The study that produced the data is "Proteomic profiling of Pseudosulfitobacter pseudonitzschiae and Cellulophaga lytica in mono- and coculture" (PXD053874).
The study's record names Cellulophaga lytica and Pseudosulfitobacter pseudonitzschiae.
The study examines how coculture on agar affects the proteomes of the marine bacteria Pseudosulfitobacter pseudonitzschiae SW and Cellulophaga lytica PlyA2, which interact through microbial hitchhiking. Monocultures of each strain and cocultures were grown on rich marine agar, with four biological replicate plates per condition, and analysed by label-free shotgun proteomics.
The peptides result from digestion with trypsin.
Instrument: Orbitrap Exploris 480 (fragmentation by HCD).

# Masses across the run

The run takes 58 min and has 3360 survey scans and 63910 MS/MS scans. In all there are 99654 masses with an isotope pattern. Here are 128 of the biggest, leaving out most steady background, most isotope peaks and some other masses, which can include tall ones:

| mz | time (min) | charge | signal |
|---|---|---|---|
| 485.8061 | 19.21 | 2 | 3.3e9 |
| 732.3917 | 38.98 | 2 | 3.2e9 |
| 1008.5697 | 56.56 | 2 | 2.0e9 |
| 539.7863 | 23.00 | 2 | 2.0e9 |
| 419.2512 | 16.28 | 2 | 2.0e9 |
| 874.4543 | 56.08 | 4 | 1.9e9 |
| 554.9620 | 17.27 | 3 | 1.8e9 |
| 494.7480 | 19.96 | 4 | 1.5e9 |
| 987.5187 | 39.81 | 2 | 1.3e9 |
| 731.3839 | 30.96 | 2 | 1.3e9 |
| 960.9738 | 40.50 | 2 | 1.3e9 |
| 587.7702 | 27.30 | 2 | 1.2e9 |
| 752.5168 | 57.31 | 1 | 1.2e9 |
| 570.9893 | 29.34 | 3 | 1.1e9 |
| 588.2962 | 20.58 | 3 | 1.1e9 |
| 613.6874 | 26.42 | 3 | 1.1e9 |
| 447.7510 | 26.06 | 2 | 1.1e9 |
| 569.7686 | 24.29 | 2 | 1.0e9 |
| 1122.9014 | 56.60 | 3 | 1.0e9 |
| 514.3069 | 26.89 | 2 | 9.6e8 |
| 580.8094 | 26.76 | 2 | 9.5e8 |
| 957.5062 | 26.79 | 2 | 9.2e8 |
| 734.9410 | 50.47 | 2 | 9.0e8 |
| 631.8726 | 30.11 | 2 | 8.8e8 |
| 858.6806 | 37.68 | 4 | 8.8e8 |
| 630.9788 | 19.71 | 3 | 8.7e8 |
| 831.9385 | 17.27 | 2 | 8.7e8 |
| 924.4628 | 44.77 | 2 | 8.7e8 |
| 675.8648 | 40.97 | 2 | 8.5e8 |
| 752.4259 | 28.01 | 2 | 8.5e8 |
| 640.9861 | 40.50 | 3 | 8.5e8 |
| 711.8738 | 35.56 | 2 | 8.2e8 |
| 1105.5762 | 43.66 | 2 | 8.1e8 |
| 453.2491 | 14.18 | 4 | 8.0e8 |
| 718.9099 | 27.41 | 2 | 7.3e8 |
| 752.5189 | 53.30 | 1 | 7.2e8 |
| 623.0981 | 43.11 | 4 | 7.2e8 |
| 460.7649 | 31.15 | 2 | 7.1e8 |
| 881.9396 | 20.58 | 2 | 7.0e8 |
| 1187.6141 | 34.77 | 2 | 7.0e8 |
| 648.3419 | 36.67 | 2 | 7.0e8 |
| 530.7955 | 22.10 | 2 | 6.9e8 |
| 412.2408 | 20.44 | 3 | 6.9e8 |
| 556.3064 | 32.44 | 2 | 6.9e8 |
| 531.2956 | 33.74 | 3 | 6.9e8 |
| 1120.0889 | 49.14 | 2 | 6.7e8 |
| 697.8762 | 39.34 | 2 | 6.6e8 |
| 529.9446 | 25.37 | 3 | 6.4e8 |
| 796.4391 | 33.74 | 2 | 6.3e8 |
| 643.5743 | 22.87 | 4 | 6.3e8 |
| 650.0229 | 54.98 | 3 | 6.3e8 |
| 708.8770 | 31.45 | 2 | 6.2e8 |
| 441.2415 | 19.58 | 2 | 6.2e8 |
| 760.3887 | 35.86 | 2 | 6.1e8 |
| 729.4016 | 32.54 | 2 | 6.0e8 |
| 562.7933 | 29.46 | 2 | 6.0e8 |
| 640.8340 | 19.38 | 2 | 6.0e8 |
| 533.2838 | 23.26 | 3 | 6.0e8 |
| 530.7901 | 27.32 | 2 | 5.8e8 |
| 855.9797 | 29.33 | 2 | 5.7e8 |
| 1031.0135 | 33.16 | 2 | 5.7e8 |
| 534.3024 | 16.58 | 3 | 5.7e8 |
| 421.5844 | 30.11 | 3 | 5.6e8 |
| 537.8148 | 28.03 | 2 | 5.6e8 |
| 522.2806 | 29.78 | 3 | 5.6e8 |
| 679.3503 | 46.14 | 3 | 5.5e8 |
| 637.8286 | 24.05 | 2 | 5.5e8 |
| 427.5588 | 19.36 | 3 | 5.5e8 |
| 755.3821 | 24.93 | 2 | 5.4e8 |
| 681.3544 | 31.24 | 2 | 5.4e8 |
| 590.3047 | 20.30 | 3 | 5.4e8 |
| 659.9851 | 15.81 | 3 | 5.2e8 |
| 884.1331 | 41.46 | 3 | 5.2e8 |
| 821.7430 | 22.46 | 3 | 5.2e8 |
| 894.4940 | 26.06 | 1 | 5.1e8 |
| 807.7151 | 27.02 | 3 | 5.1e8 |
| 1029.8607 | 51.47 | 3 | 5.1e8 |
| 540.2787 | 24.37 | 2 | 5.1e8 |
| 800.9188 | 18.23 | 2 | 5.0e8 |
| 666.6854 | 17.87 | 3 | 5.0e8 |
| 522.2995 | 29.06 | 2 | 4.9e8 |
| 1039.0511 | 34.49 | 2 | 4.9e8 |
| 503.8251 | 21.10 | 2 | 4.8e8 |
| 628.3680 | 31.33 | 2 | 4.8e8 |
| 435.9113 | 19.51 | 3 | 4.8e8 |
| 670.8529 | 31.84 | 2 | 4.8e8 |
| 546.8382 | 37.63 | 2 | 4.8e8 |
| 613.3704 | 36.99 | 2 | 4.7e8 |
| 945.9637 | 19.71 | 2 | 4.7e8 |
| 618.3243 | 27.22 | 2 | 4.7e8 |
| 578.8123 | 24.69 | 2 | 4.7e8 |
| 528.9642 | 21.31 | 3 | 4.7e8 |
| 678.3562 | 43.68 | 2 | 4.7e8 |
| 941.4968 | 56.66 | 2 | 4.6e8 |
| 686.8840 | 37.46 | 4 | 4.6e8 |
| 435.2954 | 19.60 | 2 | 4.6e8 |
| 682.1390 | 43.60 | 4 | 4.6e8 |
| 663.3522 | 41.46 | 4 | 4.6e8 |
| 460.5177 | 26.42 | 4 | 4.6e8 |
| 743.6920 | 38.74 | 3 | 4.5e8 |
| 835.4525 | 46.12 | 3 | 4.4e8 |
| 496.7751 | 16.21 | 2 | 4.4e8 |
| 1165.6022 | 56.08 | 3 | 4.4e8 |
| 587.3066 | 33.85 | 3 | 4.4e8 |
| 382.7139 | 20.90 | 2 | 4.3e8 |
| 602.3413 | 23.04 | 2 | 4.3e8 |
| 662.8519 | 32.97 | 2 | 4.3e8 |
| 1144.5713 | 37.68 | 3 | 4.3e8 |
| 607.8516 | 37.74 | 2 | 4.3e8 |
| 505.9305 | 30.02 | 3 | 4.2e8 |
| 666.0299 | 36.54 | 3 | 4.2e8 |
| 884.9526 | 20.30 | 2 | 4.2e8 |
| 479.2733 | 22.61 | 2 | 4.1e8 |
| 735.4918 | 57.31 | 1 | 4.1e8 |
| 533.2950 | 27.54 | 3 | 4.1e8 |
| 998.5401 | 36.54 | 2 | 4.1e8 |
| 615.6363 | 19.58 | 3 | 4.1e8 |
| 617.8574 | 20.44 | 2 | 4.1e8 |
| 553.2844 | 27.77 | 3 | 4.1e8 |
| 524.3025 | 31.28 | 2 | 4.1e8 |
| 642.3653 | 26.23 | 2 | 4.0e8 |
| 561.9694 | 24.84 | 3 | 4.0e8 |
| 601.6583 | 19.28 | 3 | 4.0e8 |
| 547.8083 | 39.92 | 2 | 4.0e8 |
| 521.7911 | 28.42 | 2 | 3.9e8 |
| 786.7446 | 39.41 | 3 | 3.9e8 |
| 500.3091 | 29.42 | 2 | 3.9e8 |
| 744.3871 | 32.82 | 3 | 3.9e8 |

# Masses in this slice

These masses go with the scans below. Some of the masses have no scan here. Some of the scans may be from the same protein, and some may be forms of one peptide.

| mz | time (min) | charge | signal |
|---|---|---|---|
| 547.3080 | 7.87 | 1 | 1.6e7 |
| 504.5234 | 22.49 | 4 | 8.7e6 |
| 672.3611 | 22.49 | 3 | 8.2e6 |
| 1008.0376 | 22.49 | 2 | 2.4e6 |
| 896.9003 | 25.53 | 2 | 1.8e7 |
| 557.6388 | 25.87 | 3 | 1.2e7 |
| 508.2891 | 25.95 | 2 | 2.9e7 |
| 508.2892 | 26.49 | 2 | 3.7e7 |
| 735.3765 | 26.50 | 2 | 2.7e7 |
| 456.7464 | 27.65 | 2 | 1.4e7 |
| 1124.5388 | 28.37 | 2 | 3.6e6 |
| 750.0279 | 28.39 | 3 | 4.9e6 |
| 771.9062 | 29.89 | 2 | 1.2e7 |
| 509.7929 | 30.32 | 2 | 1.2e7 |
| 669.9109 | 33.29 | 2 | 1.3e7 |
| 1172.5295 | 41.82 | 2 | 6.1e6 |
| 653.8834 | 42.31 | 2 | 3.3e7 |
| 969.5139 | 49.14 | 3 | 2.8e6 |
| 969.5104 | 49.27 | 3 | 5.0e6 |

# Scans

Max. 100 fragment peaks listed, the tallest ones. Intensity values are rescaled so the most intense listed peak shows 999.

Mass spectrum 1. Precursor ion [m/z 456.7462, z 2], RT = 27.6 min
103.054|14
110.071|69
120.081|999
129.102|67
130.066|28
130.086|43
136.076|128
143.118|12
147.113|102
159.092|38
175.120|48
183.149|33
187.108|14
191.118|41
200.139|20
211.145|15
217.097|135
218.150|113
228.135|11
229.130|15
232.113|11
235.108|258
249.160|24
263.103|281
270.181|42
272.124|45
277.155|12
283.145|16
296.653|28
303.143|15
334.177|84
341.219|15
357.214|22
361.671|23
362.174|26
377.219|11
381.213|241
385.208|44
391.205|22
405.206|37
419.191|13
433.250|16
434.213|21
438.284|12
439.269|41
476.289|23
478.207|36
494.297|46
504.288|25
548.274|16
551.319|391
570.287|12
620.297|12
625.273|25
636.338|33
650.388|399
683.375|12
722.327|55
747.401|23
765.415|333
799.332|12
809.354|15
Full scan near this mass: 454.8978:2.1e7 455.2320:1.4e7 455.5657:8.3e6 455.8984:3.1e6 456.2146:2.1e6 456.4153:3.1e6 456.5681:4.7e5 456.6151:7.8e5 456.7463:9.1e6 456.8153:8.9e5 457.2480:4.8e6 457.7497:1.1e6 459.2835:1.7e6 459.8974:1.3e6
Marked peaks: 147.11: y1 +K; 218.15: y2 +A; 381.21: y3 +Y; 494.30: y4 +I; 551.32: y5 +G; 650.39: y6 +V; 765.42: y7 +D; 263.10: b2 +FD; 362.17: b3 +V; 419.19: b4 +G; 129.10: y1-H2O; 130.09: y1-NH3; 200.14: y2-H2O; 476.29: y4-H2O; 747.40: y7-H2O; 235.11: a2; 334.18: a3; 249.16: internal IY-CO; 270.18: internal VGI; 272.12: internal DVG; 277.16: internal IY; 385.21: internal DVGI; 120.08: imm(F); 136.08: imm(Y)
Top candidate: FDVGIYAK (prob. 99%)

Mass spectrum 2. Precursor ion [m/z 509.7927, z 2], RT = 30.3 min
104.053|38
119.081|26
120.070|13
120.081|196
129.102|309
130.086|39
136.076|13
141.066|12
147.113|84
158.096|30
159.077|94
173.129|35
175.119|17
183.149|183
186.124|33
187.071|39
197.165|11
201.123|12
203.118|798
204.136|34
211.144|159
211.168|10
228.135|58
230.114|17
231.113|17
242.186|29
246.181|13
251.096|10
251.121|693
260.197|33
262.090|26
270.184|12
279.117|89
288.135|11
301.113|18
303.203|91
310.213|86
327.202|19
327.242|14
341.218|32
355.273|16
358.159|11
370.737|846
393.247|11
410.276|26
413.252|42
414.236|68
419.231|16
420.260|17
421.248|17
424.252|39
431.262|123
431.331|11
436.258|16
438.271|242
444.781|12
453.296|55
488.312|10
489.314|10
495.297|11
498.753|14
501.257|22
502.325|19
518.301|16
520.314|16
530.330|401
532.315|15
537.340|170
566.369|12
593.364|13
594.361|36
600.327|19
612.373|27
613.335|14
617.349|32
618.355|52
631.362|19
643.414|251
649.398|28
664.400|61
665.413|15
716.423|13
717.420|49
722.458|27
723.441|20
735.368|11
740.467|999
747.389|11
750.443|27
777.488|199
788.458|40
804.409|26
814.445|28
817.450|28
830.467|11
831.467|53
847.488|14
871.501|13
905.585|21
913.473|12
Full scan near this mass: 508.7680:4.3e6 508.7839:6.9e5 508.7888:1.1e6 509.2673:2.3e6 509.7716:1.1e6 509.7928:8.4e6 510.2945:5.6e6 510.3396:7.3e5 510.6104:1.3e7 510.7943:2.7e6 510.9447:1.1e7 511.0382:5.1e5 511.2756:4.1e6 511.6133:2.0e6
Marked peaks: 147.11: y1 +K; 204.14: y2 +G; 303.20: y3 +V; 431.26: y4 +Q; 530.33: y5 +V; 643.41: y6 +L; 740.47: y7 +P; 370.74: y7^2; 871.50: y8 +M; 436.26: y8^2; 279.12: b2 +FM; 129.10: y1-H2O; 130.09: y1-NH3; 186.12: y2-H2O; 413.25: y4-H2O; 414.24: y4-NH3; 723.44: y7-NH3; 358.16: b3-H2O; 251.12: a2; 183.15: internal PL-CO; 211.14: internal PL; 228.14: internal VQ; 310.21: internal PLV; 327.20: internal VQV; 341.22: internal LVQ; 438.27: internal PLVQ; 537.34: internal PLVQV; 594.36: internal PLVQVG; 104.05: imm(M); 120.08: imm(F)
Top candidate: FMPLVQVGK (prob. 99%)
Likely also present: DANVEDLLK/2 at m/z 508.77, with 187.07: b2; 260.20: y2; 301.11: b3; 488.31: y4; 617.35: y5; 716.42: y6; 830.47: y7

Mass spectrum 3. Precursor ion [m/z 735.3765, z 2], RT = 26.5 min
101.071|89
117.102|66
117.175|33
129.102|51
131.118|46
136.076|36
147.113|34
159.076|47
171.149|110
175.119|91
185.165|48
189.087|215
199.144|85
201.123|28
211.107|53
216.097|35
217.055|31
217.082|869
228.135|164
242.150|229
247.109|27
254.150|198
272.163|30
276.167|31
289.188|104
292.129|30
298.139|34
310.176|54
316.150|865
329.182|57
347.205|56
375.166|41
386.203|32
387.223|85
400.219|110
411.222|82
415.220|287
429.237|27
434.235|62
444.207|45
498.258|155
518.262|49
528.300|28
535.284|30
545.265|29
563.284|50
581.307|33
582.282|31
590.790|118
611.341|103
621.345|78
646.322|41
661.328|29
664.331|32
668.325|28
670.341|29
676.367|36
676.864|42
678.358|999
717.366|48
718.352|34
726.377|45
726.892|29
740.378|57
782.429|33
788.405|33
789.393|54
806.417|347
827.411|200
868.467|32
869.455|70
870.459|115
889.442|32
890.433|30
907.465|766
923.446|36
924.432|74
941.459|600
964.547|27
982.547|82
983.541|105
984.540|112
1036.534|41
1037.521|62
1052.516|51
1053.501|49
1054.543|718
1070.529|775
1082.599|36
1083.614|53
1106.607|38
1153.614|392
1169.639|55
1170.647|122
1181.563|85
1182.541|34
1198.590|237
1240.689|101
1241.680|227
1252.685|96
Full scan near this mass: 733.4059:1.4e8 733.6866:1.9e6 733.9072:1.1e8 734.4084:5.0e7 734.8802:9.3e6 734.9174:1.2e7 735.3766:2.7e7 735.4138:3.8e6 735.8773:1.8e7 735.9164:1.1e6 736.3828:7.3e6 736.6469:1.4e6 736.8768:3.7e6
Marked peaks: 175.12: y1 +R; 276.17: y2 +T; 347.21: y3 +A; 434.24: y4 +S; 581.31: y5 +F; 678.36: y6 +P; 806.42: y7 +Q; 907.47: y8 +T; 1070.53: y9 +Y; 1198.59: y10 +Q; 159.08: b2 +AS; 272.16: b3 +L; 400.22: b4 +Q; 563.28: b5 +Y; 664.33: b6 +T; 889.44: b8 +QP; 661.33: y6-NH3; 788.41: y7-H2O; 789.39: y7-NH3; 890.43: y8-NH3; 1052.52: y9-H2O; 1053.50: y9-NH3; 1181.56: y10-NH3; 590.79: y10-H2O^2; 254.15: b3-H2O; 646.32: b6-H2O; 329.18: internal SLQ; 101.07: imm(Q); 136.08: imm(Y)
Top candidate: ASLQYTQPFSATR (prob. 99%)
Likely also present: SEVVINSELSTYK/2 at m/z 734.88, with 147.11: y1; 217.08: b2; 310.18: y2; 316.15: b3; 411.22: y3; 415.22: b4; 498.26: y4; 528.30: b5; 611.34: y5; 740.38: y6; 827.41: y7; 941.46: y8; 1054.54: y9; 1153.61: y10; 1252.69: y11

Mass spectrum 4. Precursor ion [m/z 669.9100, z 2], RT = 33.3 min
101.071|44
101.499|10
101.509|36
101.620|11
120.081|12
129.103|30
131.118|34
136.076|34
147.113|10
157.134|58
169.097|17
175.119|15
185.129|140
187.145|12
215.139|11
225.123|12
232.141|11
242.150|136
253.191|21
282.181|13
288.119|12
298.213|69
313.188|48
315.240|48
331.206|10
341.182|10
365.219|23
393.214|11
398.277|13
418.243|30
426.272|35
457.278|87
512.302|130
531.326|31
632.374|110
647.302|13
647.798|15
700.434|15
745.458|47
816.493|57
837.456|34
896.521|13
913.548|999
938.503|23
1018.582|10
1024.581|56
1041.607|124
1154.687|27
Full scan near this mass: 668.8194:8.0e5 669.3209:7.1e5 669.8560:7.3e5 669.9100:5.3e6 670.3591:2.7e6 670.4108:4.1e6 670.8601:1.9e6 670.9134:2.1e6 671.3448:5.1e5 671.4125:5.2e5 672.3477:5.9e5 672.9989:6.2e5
Marked peaks: 175.12: y1 +R; 232.14: y2 +G; 331.21: y3 +V; 418.24: y4 +S; 531.33: y5 +L; 632.37: y6 +T; 745.46: y7 +I; 816.49: y8 +A; 913.55: y9 +P; 457.28: y9^2; 1041.61: y10 +Q; 1154.69: y11 +I; 185.13: b2 +LA; 298.21: b3 +I; 426.27: b4 +Q; 896.52: y9-NH3; 1024.58: y10-NH3; 512.30: y10-H2O^2; 157.13: a2; 398.28: a4; 169.10: internal PA; 187.15: internal IT-CO; 215.14: internal IT; 242.15: internal IQ; 282.18: internal PAI; 313.19: internal AIQ; 101.07: imm(Q)
Top candidate: LAIQPAITLSVGR (prob. 99%)

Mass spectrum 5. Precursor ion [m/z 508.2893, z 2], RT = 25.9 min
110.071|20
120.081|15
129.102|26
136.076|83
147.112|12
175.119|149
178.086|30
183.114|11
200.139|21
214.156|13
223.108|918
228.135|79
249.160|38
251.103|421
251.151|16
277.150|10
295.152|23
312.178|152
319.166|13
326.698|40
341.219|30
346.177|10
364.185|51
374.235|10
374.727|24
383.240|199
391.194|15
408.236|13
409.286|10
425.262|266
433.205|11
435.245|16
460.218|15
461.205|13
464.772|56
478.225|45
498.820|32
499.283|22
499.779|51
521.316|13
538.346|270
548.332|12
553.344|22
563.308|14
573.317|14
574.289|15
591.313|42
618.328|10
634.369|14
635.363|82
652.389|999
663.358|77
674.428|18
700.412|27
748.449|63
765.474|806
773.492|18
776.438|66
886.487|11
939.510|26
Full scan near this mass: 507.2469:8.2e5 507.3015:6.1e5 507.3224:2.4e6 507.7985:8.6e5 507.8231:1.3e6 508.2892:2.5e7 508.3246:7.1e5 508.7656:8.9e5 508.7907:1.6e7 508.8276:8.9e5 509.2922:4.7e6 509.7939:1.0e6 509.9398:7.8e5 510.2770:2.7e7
Marked peaks: 175.12: y1 +R; 312.18: y2 +H; 425.26: y3 +L; 538.35: y4 +L; 652.39: y5 +N; 326.70: y5^2; 765.47: y6 +I; 383.24: y6^2; 464.77: y7^2 +Y; 251.10: b2 +SY; 364.19: b3 +I; 478.23: b4 +N; 591.31: b5 +L; 295.15: y2-NH3; 408.24: y3-NH3; 521.32: y4-NH3; 635.36: y5-NH3; 748.45: y6-NH3; 374.73: y6-NH3^2; 346.18: b3-H2O; 460.22: b4-H2O; 461.21: b4-NH3; 574.29: b5-NH3; 223.11: a2; 499.28: parent-H2O^2; 499.78: parent-NH3^2; 200.14: internal IN-CO; 228.14: internal IN; 251.15: internal LH; 341.22: internal INL; 110.07: imm(H); 136.08: imm(Y)
Top candidate: SYINLLHR (prob. 50%); else SYLNILHR (prob. 50%)
I/L variants: identical fragment masses.

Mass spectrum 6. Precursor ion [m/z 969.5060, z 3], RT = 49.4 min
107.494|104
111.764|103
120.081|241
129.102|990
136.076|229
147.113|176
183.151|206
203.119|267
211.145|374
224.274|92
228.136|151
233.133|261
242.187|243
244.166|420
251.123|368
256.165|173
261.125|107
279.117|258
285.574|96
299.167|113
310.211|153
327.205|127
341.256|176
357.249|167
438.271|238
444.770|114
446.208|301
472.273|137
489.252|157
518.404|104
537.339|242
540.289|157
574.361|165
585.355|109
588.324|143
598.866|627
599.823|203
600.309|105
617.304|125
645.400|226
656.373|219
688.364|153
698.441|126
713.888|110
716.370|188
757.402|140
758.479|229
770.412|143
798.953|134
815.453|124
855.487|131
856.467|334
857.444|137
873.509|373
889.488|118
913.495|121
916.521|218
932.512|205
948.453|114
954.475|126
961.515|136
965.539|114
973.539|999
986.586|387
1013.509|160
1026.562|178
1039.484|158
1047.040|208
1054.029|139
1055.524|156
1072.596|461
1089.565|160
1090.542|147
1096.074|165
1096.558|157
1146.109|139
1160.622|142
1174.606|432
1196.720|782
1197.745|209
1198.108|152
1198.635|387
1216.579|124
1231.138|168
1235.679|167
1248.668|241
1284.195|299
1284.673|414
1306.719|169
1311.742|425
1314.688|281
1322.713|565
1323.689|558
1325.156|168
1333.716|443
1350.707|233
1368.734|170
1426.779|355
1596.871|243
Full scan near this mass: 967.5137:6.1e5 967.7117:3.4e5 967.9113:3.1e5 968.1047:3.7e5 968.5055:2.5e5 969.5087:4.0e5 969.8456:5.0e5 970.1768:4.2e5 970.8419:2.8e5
Against scan 2, this peptide measures about 1887.93 Da heavier. Recurring here: scan 2's b2 and y1. Shifted by that mass, divided by the ion's charge: that scan's y7^2 to 1314.69 (y25^2 here).
Marked peaks: 147.11: y1 +K; 244.17: y2 +P; 357.25: y3 +L; 472.27: y4 +D; 585.36: y5 +L; 698.44: y6 +L; 916.52: y8 +SM; 973.54: y9 +G; 1072.60: y10 +V; 1235.68: y11 +Y; 1322.71: y12 +S; 1096.07: y21^2; 1314.69: y25^2; 279.12: b2 +FM; 489.25: b4 +PL; 588.32: b5 +V; 716.37: b6 +Q; 815.45: b7 +V; 129.10: y1-H2O; 1323.69: b25-NH3^2; 251.12: a2; 228.14: internal GGI; 310.21: internal PLV; 327.21: internal VQV; 438.27: internal PLVQ; 537.34: internal PLVQV; 120.08: imm(F); 136.08: imm(Y)
Top candidate: FMPLVQVGKNENGGISYVGSMLLDLPK (prob. 90%)

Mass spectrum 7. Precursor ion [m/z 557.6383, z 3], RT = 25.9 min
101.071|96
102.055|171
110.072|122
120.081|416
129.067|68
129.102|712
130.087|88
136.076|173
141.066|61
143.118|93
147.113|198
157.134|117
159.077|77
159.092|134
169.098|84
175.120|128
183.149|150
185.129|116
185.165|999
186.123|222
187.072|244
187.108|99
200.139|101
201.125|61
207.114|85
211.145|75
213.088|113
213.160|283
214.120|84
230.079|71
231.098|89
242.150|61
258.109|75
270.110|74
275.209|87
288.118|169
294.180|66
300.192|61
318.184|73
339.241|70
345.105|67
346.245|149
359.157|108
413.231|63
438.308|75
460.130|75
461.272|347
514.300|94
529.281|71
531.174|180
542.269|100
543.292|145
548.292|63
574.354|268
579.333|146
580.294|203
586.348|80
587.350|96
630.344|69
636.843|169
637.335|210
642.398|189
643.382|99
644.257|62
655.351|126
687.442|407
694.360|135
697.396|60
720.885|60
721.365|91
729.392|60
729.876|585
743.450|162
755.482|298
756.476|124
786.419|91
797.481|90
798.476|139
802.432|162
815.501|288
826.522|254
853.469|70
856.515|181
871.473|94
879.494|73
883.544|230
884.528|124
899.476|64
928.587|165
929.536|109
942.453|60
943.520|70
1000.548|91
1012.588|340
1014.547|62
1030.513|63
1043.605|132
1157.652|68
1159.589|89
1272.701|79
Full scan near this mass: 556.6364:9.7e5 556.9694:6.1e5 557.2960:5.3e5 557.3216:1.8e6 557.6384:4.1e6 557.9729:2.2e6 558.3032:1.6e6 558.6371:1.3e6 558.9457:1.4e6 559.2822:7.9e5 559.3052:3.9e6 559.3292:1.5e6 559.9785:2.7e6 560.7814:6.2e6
Marked peaks: 147.11: y1 +K; 275.21: y2 +K; 346.25: y3 +A; 461.27: y4 +D; 574.35: y5 +I; 687.44: y6 +L; 815.50: y7 +Q; 928.59: y8 +L; 1043.61: y9 +D; 1157.65: y10 +N; 579.33: y10^2; 636.84: y11^2 +D; 694.36: y12^2 +D; 729.88: y13^2 +A; 786.42: y14^2 +I; 213.16: b2 +VI; 129.10: y1-H2O; 130.09: y1-NH3; 797.48: y7-H2O; 798.48: y7-NH3; 721.37: y13-NH3^2; 185.17: a2; 345.11: internal DDN; 460.13: internal DDND; 101.07: imm(Q)
Top candidate: VIADDNDLQLIDAKK (prob. 99%)

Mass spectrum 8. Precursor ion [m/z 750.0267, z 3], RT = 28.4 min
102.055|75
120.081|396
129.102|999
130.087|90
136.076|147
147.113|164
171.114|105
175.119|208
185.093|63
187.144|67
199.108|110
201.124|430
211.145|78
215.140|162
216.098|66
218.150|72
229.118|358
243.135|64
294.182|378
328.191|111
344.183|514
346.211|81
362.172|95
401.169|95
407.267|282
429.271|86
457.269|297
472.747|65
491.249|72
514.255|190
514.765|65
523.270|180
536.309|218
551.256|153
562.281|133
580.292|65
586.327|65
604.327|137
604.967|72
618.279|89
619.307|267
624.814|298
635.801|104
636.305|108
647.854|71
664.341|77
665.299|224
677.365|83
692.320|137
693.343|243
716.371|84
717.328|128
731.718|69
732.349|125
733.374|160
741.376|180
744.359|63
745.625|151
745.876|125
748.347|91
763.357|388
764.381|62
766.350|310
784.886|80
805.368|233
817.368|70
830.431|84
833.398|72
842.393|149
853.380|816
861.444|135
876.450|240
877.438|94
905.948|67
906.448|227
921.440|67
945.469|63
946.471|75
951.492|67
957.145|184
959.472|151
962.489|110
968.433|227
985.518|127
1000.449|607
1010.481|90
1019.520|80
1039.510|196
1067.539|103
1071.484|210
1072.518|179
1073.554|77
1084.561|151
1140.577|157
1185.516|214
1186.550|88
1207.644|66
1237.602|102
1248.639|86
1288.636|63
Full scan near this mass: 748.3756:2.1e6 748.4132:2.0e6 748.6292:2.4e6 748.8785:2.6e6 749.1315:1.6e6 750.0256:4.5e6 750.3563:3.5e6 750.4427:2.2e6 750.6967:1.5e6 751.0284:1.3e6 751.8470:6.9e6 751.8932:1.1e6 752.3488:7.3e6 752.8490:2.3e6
Marked peaks: 175.12: y1 +R; 551.26: y4 +FND; 665.30: y5 +N; 766.35: y6 +T; 853.38: y7 +S; 1000.45: y8 +F; 1071.48: y9 +A; 1185.52: y10 +N; 1010.48: y17^2; 229.12: b2 +DL; 328.19: b3 +V; 861.44: b7; 962.49: b8 +T; 624.81: b11^2 +TNA; 748.35: y6-H2O; 716.37: b6-NH3; 945.47: b8-NH3; 472.75: b8-H2O^2; 523.27: b9-H2O^2; 580.29: b10-H2O^2; 201.12: a2; 744.36: parent-NH3^3; 120.08: imm(F); 136.08: imm(Y); 946.47: b8-NH3 M+1
Top candidate: DLVKYNQTTNAFSTNFNDR (prob. 99%)

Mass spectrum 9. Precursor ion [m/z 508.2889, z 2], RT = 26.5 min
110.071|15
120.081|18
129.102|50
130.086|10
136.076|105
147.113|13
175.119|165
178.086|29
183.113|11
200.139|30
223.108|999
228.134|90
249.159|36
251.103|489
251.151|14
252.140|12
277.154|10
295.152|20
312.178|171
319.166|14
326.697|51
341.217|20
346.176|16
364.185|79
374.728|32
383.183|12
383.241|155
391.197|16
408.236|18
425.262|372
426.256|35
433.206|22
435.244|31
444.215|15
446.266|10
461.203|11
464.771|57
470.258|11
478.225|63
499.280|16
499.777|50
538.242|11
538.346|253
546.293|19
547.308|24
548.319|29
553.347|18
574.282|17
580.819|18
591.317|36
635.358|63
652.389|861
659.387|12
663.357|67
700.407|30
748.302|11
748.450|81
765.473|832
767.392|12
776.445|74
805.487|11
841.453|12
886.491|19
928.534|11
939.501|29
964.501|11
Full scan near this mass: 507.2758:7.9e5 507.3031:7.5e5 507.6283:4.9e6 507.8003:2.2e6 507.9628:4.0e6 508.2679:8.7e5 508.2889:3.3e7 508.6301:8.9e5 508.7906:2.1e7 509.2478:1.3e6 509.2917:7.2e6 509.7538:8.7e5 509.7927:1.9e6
Marked peaks: 175.12: y1 +R; 312.18: y2 +H; 425.26: y3 +L; 538.35: y4 +L; 652.39: y5 +N; 326.70: y5^2; 765.47: y6 +I; 383.24: y6^2; 928.53: y7 +Y; 464.77: y7^2; 251.10: b2 +SY; 364.19: b3 +I; 478.23: b4 +N; 591.32: b5 +L; 841.45: b7 +LH; 295.15: y2-NH3; 408.24: y3-NH3; 635.36: y5-NH3; 748.45: y6-NH3; 374.73: y6-NH3^2; 346.18: b3-H2O; 461.20: b4-NH3; 574.28: b5-NH3; 223.11: a2; 499.28: parent-H2O^2; 499.78: parent-NH3^2; 200.14: internal IN-CO; 228.13: internal IN; 249.16: internal YI-CO; 251.15: internal LH; 277.15: internal YI; 341.22: internal INL; 391.20: internal YIN; 110.07: imm(H); 136.08: imm(Y)
Top candidate: SYINLLHR (prob. 50%); else SYLNILHR (prob. 50%)
I/L variants: identical fragment masses.

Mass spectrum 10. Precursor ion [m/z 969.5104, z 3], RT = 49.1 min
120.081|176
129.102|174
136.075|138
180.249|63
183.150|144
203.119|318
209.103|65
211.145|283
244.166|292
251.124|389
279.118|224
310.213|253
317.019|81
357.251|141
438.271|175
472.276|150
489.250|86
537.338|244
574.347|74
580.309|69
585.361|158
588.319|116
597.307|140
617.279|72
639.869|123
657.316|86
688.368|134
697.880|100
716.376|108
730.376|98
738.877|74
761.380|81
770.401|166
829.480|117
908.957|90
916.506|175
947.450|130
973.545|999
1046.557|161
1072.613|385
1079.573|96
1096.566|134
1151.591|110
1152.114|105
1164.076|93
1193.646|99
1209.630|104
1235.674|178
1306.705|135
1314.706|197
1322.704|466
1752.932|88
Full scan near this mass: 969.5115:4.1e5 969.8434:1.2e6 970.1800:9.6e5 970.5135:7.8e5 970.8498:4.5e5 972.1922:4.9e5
The same precursor as scan 6 and at about the same time. The peaks in common include scan 6's y4, y5, y8, y9, y10, y11, y12 and y25^2.
Marked peaks: 244.17: y2 +PK; 357.25: y3 +L; 472.28: y4 +D; 585.36: y5 +L; 829.48: y7 +ML; 916.51: y8 +S; 973.55: y9 +G; 1072.61: y10 +V; 1235.67: y11 +Y; 1322.70: y12 +S; 1046.56: y20^2; 1209.63: y23^2 +VQV; 1314.71: y25^2 +PL; 279.12: b2 +FM; 489.25: b4 +PL; 588.32: b5 +V; 716.38: b6 +Q; 129.10: y1-H2O; 1151.59: y22-NH3^2; 908.96: b17-H2O^2; 251.12: a2; 183.15: internal PL-CO; 211.15: internal PL; 310.21: internal PLV; 438.27: internal PLVQ; 537.34: internal PLVQV; 120.08: imm(F); 136.08: imm(Y)
Top candidate: FMPLVQVGKNENGGISYVGSMLLDLPK (prob. 99%)

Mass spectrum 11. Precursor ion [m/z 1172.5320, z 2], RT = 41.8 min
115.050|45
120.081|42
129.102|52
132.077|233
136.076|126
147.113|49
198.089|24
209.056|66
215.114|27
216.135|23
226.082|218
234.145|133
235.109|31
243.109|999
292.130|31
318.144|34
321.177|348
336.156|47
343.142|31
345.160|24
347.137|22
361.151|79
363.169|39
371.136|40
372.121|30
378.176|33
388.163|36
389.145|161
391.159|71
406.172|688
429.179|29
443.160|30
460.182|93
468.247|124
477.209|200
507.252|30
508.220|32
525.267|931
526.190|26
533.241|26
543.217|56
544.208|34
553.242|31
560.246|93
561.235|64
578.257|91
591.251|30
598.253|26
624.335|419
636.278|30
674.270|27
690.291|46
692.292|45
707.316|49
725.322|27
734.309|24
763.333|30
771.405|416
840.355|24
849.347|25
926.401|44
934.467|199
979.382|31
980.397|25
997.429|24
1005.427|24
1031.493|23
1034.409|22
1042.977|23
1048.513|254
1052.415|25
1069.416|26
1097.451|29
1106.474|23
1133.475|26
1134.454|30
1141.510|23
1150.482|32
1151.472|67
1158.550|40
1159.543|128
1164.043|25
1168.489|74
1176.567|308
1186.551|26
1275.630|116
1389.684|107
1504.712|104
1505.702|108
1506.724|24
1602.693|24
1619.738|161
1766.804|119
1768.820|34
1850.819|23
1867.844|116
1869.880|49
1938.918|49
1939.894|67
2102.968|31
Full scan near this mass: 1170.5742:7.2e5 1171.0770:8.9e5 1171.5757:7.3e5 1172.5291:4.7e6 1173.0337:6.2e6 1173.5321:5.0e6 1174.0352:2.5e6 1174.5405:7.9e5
Marked peaks: 147.11: y1 +K; 234.15: y2 +S; 321.18: y3 +S; 468.25: y4 +F; 525.27: y5 +G; 624.34: y6 +V; 771.41: y7 +F; 934.47: y8 +Y; 1048.51: y9 +N; 1176.57: y10 +Q; 1275.63: y11 +V; 1389.68: y12 +N; 1504.71: y13 +D; 1619.74: y14 +D; 1766.80: y15 +F; 1867.84: y16 +T; 243.11: b2 +NQ; 406.17: b3 +Y; 477.21: b4 +A; 578.26: b5 +T; 725.32: b6 +F; 840.36: b7 +D; 1069.42: b9 +DN; 1168.49: b10 +V; 129.10: y1-H2O; 216.14: y2-H2O; 507.25: y5-H2O; 1031.49: y9-NH3; 1158.55: y10-H2O; 1159.54: y10-NH3; 1602.69: y14-NH3; 1850.82: y16-NH3; 1042.98: y18-NH3^2; 226.08: b2-NH3; 388.16: b3-H2O; 389.15: b3-NH3; 460.18: b4-NH3; 560.25: b5-H2O; 561.24: b5-NH3; 707.32: b6-H2O; 1150.48: b10-H2O; 1151.47: b10-NH3; 215.11: a2; 378.18: a3; 235.11: internal YA; 292.13: internal QY; 318.14: internal YAT-H2O; 336.16: internal YAT; 363.17: internal QYA; 553.24: internal QNYF; 120.08: imm(F); 136.08: imm(Y); 1505.70: y13 M+1
Top candidate: NQYATFDDNVQNYFVGFSSK (prob. 99%)

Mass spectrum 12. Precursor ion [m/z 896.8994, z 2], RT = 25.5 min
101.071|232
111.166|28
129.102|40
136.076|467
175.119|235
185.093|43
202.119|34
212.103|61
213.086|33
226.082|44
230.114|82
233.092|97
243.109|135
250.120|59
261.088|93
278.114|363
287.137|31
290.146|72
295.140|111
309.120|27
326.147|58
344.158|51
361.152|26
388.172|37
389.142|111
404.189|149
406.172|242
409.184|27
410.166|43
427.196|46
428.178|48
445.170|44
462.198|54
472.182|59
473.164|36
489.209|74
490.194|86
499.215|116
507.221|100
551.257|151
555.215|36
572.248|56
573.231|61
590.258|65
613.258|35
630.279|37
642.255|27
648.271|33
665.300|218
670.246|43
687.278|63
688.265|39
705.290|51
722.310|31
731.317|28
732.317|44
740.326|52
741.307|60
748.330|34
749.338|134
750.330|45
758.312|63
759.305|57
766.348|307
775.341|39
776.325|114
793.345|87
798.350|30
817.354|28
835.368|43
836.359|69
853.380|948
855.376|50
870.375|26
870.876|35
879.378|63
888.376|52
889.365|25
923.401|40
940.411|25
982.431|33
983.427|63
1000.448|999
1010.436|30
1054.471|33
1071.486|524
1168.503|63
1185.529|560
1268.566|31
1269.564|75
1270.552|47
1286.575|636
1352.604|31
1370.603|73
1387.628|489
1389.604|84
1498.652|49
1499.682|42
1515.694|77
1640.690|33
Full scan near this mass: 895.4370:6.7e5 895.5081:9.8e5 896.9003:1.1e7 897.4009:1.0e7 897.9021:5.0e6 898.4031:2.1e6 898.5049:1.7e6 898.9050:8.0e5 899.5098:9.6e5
Against scan 8, this peptide measures about 455.27 Da lighter. The peaks in common include scan 8's y1, y4, y5, y6, y7, y8, y9 and y10. Shifted by that mass: scan 8's b7 to 406.17 (b3 here), b8 to 507.22 (b4 here).
Marked peaks: 175.12: y1 +R; 290.15: y2 +D; 404.19: y3 +N; 551.26: y4 +F; 665.30: y5 +N; 766.35: y6 +T; 853.38: y7 +S; 427.20: y7^2; 1000.45: y8 +F; 1071.49: y9 +A; 1185.53: y10 +N; 1286.58: y11 +T; 1387.63: y12 +T; 1515.69: y13 +Q; 278.11: b2 +YN; 406.17: b3 +Q; 507.22: b4 +T; 722.31: b6 +TN; 793.35: b7 +A; 940.41: b8 +F; 1389.60: b12; 648.27: y5-NH3; 835.37: y7-H2O; 836.36: y7-NH3; 982.43: y8-H2O; 983.43: y8-NH3; 1168.50: y10-NH3; 1268.57: y11-H2O; 1370.60: y12-NH3; 1498.65: y13-NH3; 749.34: y13-H2O^2; 261.09: b2-NH3; 389.14: b3-NH3; 489.21: b4-H2O; 490.19: b4-NH3; 590.26: b5-H2O; 705.29: b6-NH3; 775.34: b7-H2O; 776.33: b7-NH3; 250.12: a2; 888.38: parent-NH3^2; 202.12: internal QT-CO; 212.10: internal QT-H2O; 230.11: internal QT; 243.11: internal NQ; 287.14: internal TNA; 326.15: internal NQT-H2O; 344.16: internal NQT; 101.07: imm(Q); 136.08: imm(Y)
Top candidate: YNQTTNAFSTNFNDR (prob. 99%)

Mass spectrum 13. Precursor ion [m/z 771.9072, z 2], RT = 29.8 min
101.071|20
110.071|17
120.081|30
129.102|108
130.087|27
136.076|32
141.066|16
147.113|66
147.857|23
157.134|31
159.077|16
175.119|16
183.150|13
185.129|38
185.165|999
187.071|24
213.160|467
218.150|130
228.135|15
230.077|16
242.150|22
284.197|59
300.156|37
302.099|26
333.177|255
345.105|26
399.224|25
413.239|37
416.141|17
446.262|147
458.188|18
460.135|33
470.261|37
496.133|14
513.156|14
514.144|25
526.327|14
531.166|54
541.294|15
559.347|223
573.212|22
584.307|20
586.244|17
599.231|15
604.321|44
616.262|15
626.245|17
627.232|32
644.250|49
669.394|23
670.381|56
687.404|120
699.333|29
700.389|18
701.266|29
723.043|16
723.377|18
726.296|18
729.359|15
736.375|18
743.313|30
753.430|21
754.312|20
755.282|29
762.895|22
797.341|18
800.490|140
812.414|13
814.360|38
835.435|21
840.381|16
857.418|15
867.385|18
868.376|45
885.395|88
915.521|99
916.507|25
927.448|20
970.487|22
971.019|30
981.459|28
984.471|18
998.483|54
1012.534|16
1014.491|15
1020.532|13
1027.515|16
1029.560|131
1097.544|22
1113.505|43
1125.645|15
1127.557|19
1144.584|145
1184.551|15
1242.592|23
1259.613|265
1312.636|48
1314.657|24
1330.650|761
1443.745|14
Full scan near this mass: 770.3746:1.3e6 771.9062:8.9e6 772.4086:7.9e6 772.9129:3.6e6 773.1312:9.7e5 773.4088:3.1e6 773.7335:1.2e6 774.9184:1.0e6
Compared with scan 7, the neutral mass is about 128.09 Da lighter. The peaks in common include scan 7's b2 and y1. Moved by the same mass: scan 7's y3 to 218.15 (y2 here), y4 to 333.18 (y3 here), y5 to 446.26 (y4 here), y6 to 559.35 (y5 here), y7 to 687.40 (y6 here).
Marked peaks: 147.11: y1 +K; 218.15: y2 +A; 333.18: y3 +D; 446.26: y4 +I; 559.35: y5 +L; 687.40: y6 +Q; 800.49: y7 +L; 915.52: y8 +D; 1029.56: y9 +N; 1144.58: y10 +D; 1259.61: y11 +D; 1330.65: y12 +A; 1443.75: y13 +I; 213.16: b2 +VI; 284.20: b3 +A; 399.22: b4 +D; 984.47: b9; 1097.54: b10 +L; 129.10: y1-H2O; 130.09: y1-NH3; 669.39: y6-H2O; 670.38: y6-NH3; 1012.53: y9-NH3; 1127.56: y10-NH3; 1242.59: y11-NH3; 1312.64: y12-H2O; 726.30: b7-NH3; 185.17: a2; 762.90: parent-H2O^2; 157.13: internal IA-CO; 159.08: internal AD-CO; 185.13: internal IA; 187.07: internal AD; 230.08: internal DN; 242.15: internal LQ; 300.16: internal IAD; 302.10: internal ADD; 345.11: internal DDN; 413.24: internal LIDA; 416.14: internal ADDN; 458.19: internal DNDL; 460.14: internal DDND; 470.26: internal DLQL; 101.07: imm(Q)
Top candidate: VIADDNDLQLIDAK (prob. 99%)

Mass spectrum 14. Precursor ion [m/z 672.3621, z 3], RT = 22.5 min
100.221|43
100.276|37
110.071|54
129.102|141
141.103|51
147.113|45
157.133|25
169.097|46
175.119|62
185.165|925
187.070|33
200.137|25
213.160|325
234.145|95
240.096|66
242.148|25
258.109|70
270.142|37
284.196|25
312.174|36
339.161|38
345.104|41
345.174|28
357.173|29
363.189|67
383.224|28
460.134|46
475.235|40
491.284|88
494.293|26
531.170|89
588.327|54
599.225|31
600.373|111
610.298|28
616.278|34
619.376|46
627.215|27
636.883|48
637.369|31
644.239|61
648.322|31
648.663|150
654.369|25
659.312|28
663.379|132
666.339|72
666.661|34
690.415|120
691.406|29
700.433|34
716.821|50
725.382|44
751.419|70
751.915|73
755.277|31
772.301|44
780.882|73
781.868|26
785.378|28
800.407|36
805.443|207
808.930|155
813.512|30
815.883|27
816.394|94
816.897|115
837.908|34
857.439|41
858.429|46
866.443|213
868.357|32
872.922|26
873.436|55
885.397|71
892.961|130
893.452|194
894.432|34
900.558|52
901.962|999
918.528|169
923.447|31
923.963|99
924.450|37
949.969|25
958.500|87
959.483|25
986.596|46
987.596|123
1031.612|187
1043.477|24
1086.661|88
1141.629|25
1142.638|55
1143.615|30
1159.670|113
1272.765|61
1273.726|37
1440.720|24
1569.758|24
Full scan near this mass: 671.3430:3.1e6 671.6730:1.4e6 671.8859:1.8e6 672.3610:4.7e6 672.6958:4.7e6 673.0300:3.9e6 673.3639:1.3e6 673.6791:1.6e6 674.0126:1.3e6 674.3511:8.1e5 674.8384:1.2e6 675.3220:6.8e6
Relative to scan 7, this peptide measures about 344.17 Da heavier. Recurring here: that scan's b2 and y1. Moved by the same mass: scan 7's y2 to 619.38 (y5 here), y3 to 690.42 (y6 here), y4 to 805.44 (y7 here), y5 to 918.53 (y8 here), y6 to 1031.61 (y9 here).
Marked peaks: 147.11: y1 +K; 234.15: y2 +S; 363.19: y3 +E; 491.28: y4 +K; 619.38: y5 +K; 690.42: y6 +A; 805.44: y7 +D; 918.53: y8 +I; 1031.61: y9 +L; 1159.67: y10 +Q; 1272.77: y11 +L; 636.88: y11^2; 751.42: y13^2 +ND; 808.93: y14^2 +D; 866.44: y15^2 +D; 901.96: y16^2 +A; 958.50: y17^2 +I; 213.16: b2 +VI; 284.20: b3 +A; 129.10: y1-H2O; 345.17: y3-H2O; 1142.64: y10-NH3; 800.41: y14-NH3^2; 857.44: y15-H2O^2; 892.96: y16-H2O^2; 893.45: y16-NH3^2; 185.17: a2; 187.07: internal AD; 345.10: internal DDN; 460.13: internal DDND; 751.92: y13^2 M+1
Top candidate: VIADDNDLQLIDAKKESK (prob. 99%)

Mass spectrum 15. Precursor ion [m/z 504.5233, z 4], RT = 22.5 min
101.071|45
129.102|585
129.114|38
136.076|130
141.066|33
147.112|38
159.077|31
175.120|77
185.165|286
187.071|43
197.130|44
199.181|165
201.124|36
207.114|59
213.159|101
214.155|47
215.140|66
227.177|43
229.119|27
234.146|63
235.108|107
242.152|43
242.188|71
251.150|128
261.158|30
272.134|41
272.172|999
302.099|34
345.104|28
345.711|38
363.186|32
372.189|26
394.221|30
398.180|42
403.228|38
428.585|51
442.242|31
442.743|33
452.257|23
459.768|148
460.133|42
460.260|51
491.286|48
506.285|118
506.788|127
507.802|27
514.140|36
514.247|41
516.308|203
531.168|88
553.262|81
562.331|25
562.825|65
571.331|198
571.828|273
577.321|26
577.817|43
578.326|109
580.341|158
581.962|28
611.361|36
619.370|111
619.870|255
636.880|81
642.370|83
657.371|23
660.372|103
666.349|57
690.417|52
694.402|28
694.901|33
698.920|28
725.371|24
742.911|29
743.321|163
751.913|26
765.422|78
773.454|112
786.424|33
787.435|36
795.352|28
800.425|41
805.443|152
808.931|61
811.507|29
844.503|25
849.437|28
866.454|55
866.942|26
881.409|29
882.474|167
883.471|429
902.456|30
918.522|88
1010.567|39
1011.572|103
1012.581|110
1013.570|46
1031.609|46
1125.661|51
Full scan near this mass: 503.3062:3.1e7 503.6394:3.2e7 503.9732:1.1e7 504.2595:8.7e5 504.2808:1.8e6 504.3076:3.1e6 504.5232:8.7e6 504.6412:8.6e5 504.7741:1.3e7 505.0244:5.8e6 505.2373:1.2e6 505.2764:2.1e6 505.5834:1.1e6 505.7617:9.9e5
The same neutral mass as scan 14, in a different charge state and at about the same time. Shared peaks include scan 14's y5, y6, y7, y8, y9, y11^2, y14^2 and y15^2.
Marked peaks: 147.11: y1 +K; 234.15: y2 +S; 363.19: y3 +E; 491.29: y4 +K; 619.37: y5 +K; 690.42: y6 +A; 345.71: y6^2; 805.44: y7 +D; 403.23: y7^2; 918.52: y8 +I; 459.77: y8^2; 1031.61: y9 +L; 516.31: y9^2; 580.34: y10^2 +Q; 636.88: y11^2 +L; 694.40: y12^2 +D; 808.93: y14^2 +DN; 866.45: y15^2 +D; 213.16: b2 +VI; 514.25: b5 +ADD; 743.32: b7 +ND; 129.10: y1-H2O; 787.44: y7-H2O; 394.22: y7-H2O^2; 507.80: y9-NH3^2; 571.33: y10-H2O^2; 571.83: y10-NH3^2; 742.91: y13-NH3^2; 800.43: y14-NH3^2; 882.47: b16-H2O^2; 185.17: a2; 302.10: internal ADD; 345.10: internal DDN; 460.13: internal DDND; 101.07: imm(Q); 694.90: y12^2 M+1
Top candidate: VIADDNDLQLIDAKKESK (prob. 99%)

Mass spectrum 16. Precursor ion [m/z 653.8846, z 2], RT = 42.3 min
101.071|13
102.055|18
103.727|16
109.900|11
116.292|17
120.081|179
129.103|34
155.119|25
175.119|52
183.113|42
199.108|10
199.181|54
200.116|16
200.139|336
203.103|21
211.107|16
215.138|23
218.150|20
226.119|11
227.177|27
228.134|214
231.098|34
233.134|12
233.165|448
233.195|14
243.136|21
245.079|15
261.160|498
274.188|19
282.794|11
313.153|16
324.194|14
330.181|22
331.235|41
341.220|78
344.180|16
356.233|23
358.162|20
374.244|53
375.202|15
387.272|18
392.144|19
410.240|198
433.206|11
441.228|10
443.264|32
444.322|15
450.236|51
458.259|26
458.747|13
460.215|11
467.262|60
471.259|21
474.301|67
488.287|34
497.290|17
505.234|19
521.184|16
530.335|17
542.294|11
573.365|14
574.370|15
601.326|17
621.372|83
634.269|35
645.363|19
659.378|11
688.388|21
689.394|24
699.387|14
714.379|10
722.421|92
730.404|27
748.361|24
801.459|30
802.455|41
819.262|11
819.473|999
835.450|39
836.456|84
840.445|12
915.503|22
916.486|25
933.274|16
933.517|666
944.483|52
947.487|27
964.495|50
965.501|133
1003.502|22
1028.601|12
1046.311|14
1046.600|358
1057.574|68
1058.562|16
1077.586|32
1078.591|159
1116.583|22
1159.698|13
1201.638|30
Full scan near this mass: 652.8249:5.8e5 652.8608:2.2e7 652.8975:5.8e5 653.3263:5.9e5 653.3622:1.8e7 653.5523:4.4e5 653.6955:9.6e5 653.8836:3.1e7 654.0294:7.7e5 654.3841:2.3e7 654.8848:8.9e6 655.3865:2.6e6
Marked peaks: 175.12: y1 +R; 274.19: y2 +V; 387.27: y3 +L; 474.30: y4 +S; 621.37: y5 +F; 722.42: y6 +T; 819.47: y7 +P; 410.24: y7^2; 933.52: y8 +N; 467.26: y8^2; 1046.60: y9 +I; 261.16: b2 +FL; 374.24: b3 +I; 488.29: b4 +N; 801.46: y7-H2O; 915.50: y8-H2O; 916.49: y8-NH3; 458.26: y8-H2O^2; 458.75: y8-NH3^2; 356.23: b3-H2O; 471.26: b4-NH3; 233.17: a2; 645.36: parent-NH3^2; 199.11: internal PT; 199.18: internal LI-CO; 227.18: internal LI; 313.15: internal NPT; 433.21: internal PTFS; 120.08: imm(F)
Top candidate: FLINPTFSLVR (prob. 99%)
Likely also present: NLLEFDEILAK/2 at m/z 652.86, with 218.15: y2; 228.13: b2; 331.24: y3; 341.22: b3; 444.32: y4; 573.37: y5; 688.39: y6; 964.50: y8; 1077.59: y9

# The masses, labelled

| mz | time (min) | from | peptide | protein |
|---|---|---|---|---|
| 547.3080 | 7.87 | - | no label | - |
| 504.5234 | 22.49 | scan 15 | VIADDNDLQLIDAKKESK | Putative membrane protein (F0RDY0) |
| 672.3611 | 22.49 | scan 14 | VIADDNDLQLIDAKKESK | Putative membrane protein (F0RDY0) |
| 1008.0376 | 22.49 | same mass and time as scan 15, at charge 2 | VIADDNDLQLIDAKKESK | Putative membrane protein (F0RDY0) |
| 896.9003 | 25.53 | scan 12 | YNQTTNAFSTNFNDR | Putative membrane protein (F0RDY0) |
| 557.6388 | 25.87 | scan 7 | VIADDNDLQLIDAKK | Putative membrane protein (F0RDY0) |
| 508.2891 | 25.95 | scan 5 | SYINLLHR (I or L uncertain) | Putative membrane protein (F0RDY0) |
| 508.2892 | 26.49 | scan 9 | SYINLLHR (I or L uncertain) | Putative membrane protein (F0RDY0) |
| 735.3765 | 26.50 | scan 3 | ASLQYTQPFSATR | Putative membrane protein (F0RDY0) |
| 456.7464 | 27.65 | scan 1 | FDVGIYAK | Putative membrane protein (F0RDY0) |
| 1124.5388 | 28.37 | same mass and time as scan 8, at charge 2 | DLVKYNQTTNAFSTNFNDR | Putative membrane protein (F0RDY0) |
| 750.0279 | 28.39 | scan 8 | DLVKYNQTTNAFSTNFNDR | Putative membrane protein (F0RDY0) |
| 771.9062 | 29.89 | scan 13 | VIADDNDLQLIDAK | Putative membrane protein (F0RDY0) |
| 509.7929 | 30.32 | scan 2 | FMPLVQVGK | Putative membrane protein (F0RDY0) |
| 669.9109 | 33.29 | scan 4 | LAIQPAITLSVGR | Putative membrane protein (F0RDY0) |
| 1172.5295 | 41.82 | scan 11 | NQYATFDDNVQNYFVGFSSK | Putative membrane protein (F0RDY0) |
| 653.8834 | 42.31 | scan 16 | FLINPTFSLVR | Putative membrane protein (F0RDY0) |
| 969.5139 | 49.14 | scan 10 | FMPLVQVGKNENGGISYVGSMLLDLPK | Putative membrane protein (F0RDY0) |
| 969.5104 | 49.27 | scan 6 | FMPLVQVGKNENGGISYVGSMLLDLPK | Putative membrane protein (F0RDY0) |

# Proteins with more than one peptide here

- Scans 1, 2, 3, 4, 5, 6, 7, 8, 9, 10, 11, 12, 13, 14, 15 and 16: 13 peptides of Putative membrane protein (Celly_3118, F0RDY0). These scans cover residues 51-61, 65-92, 150-207, 211-223 and 231-257 of its 686 residues.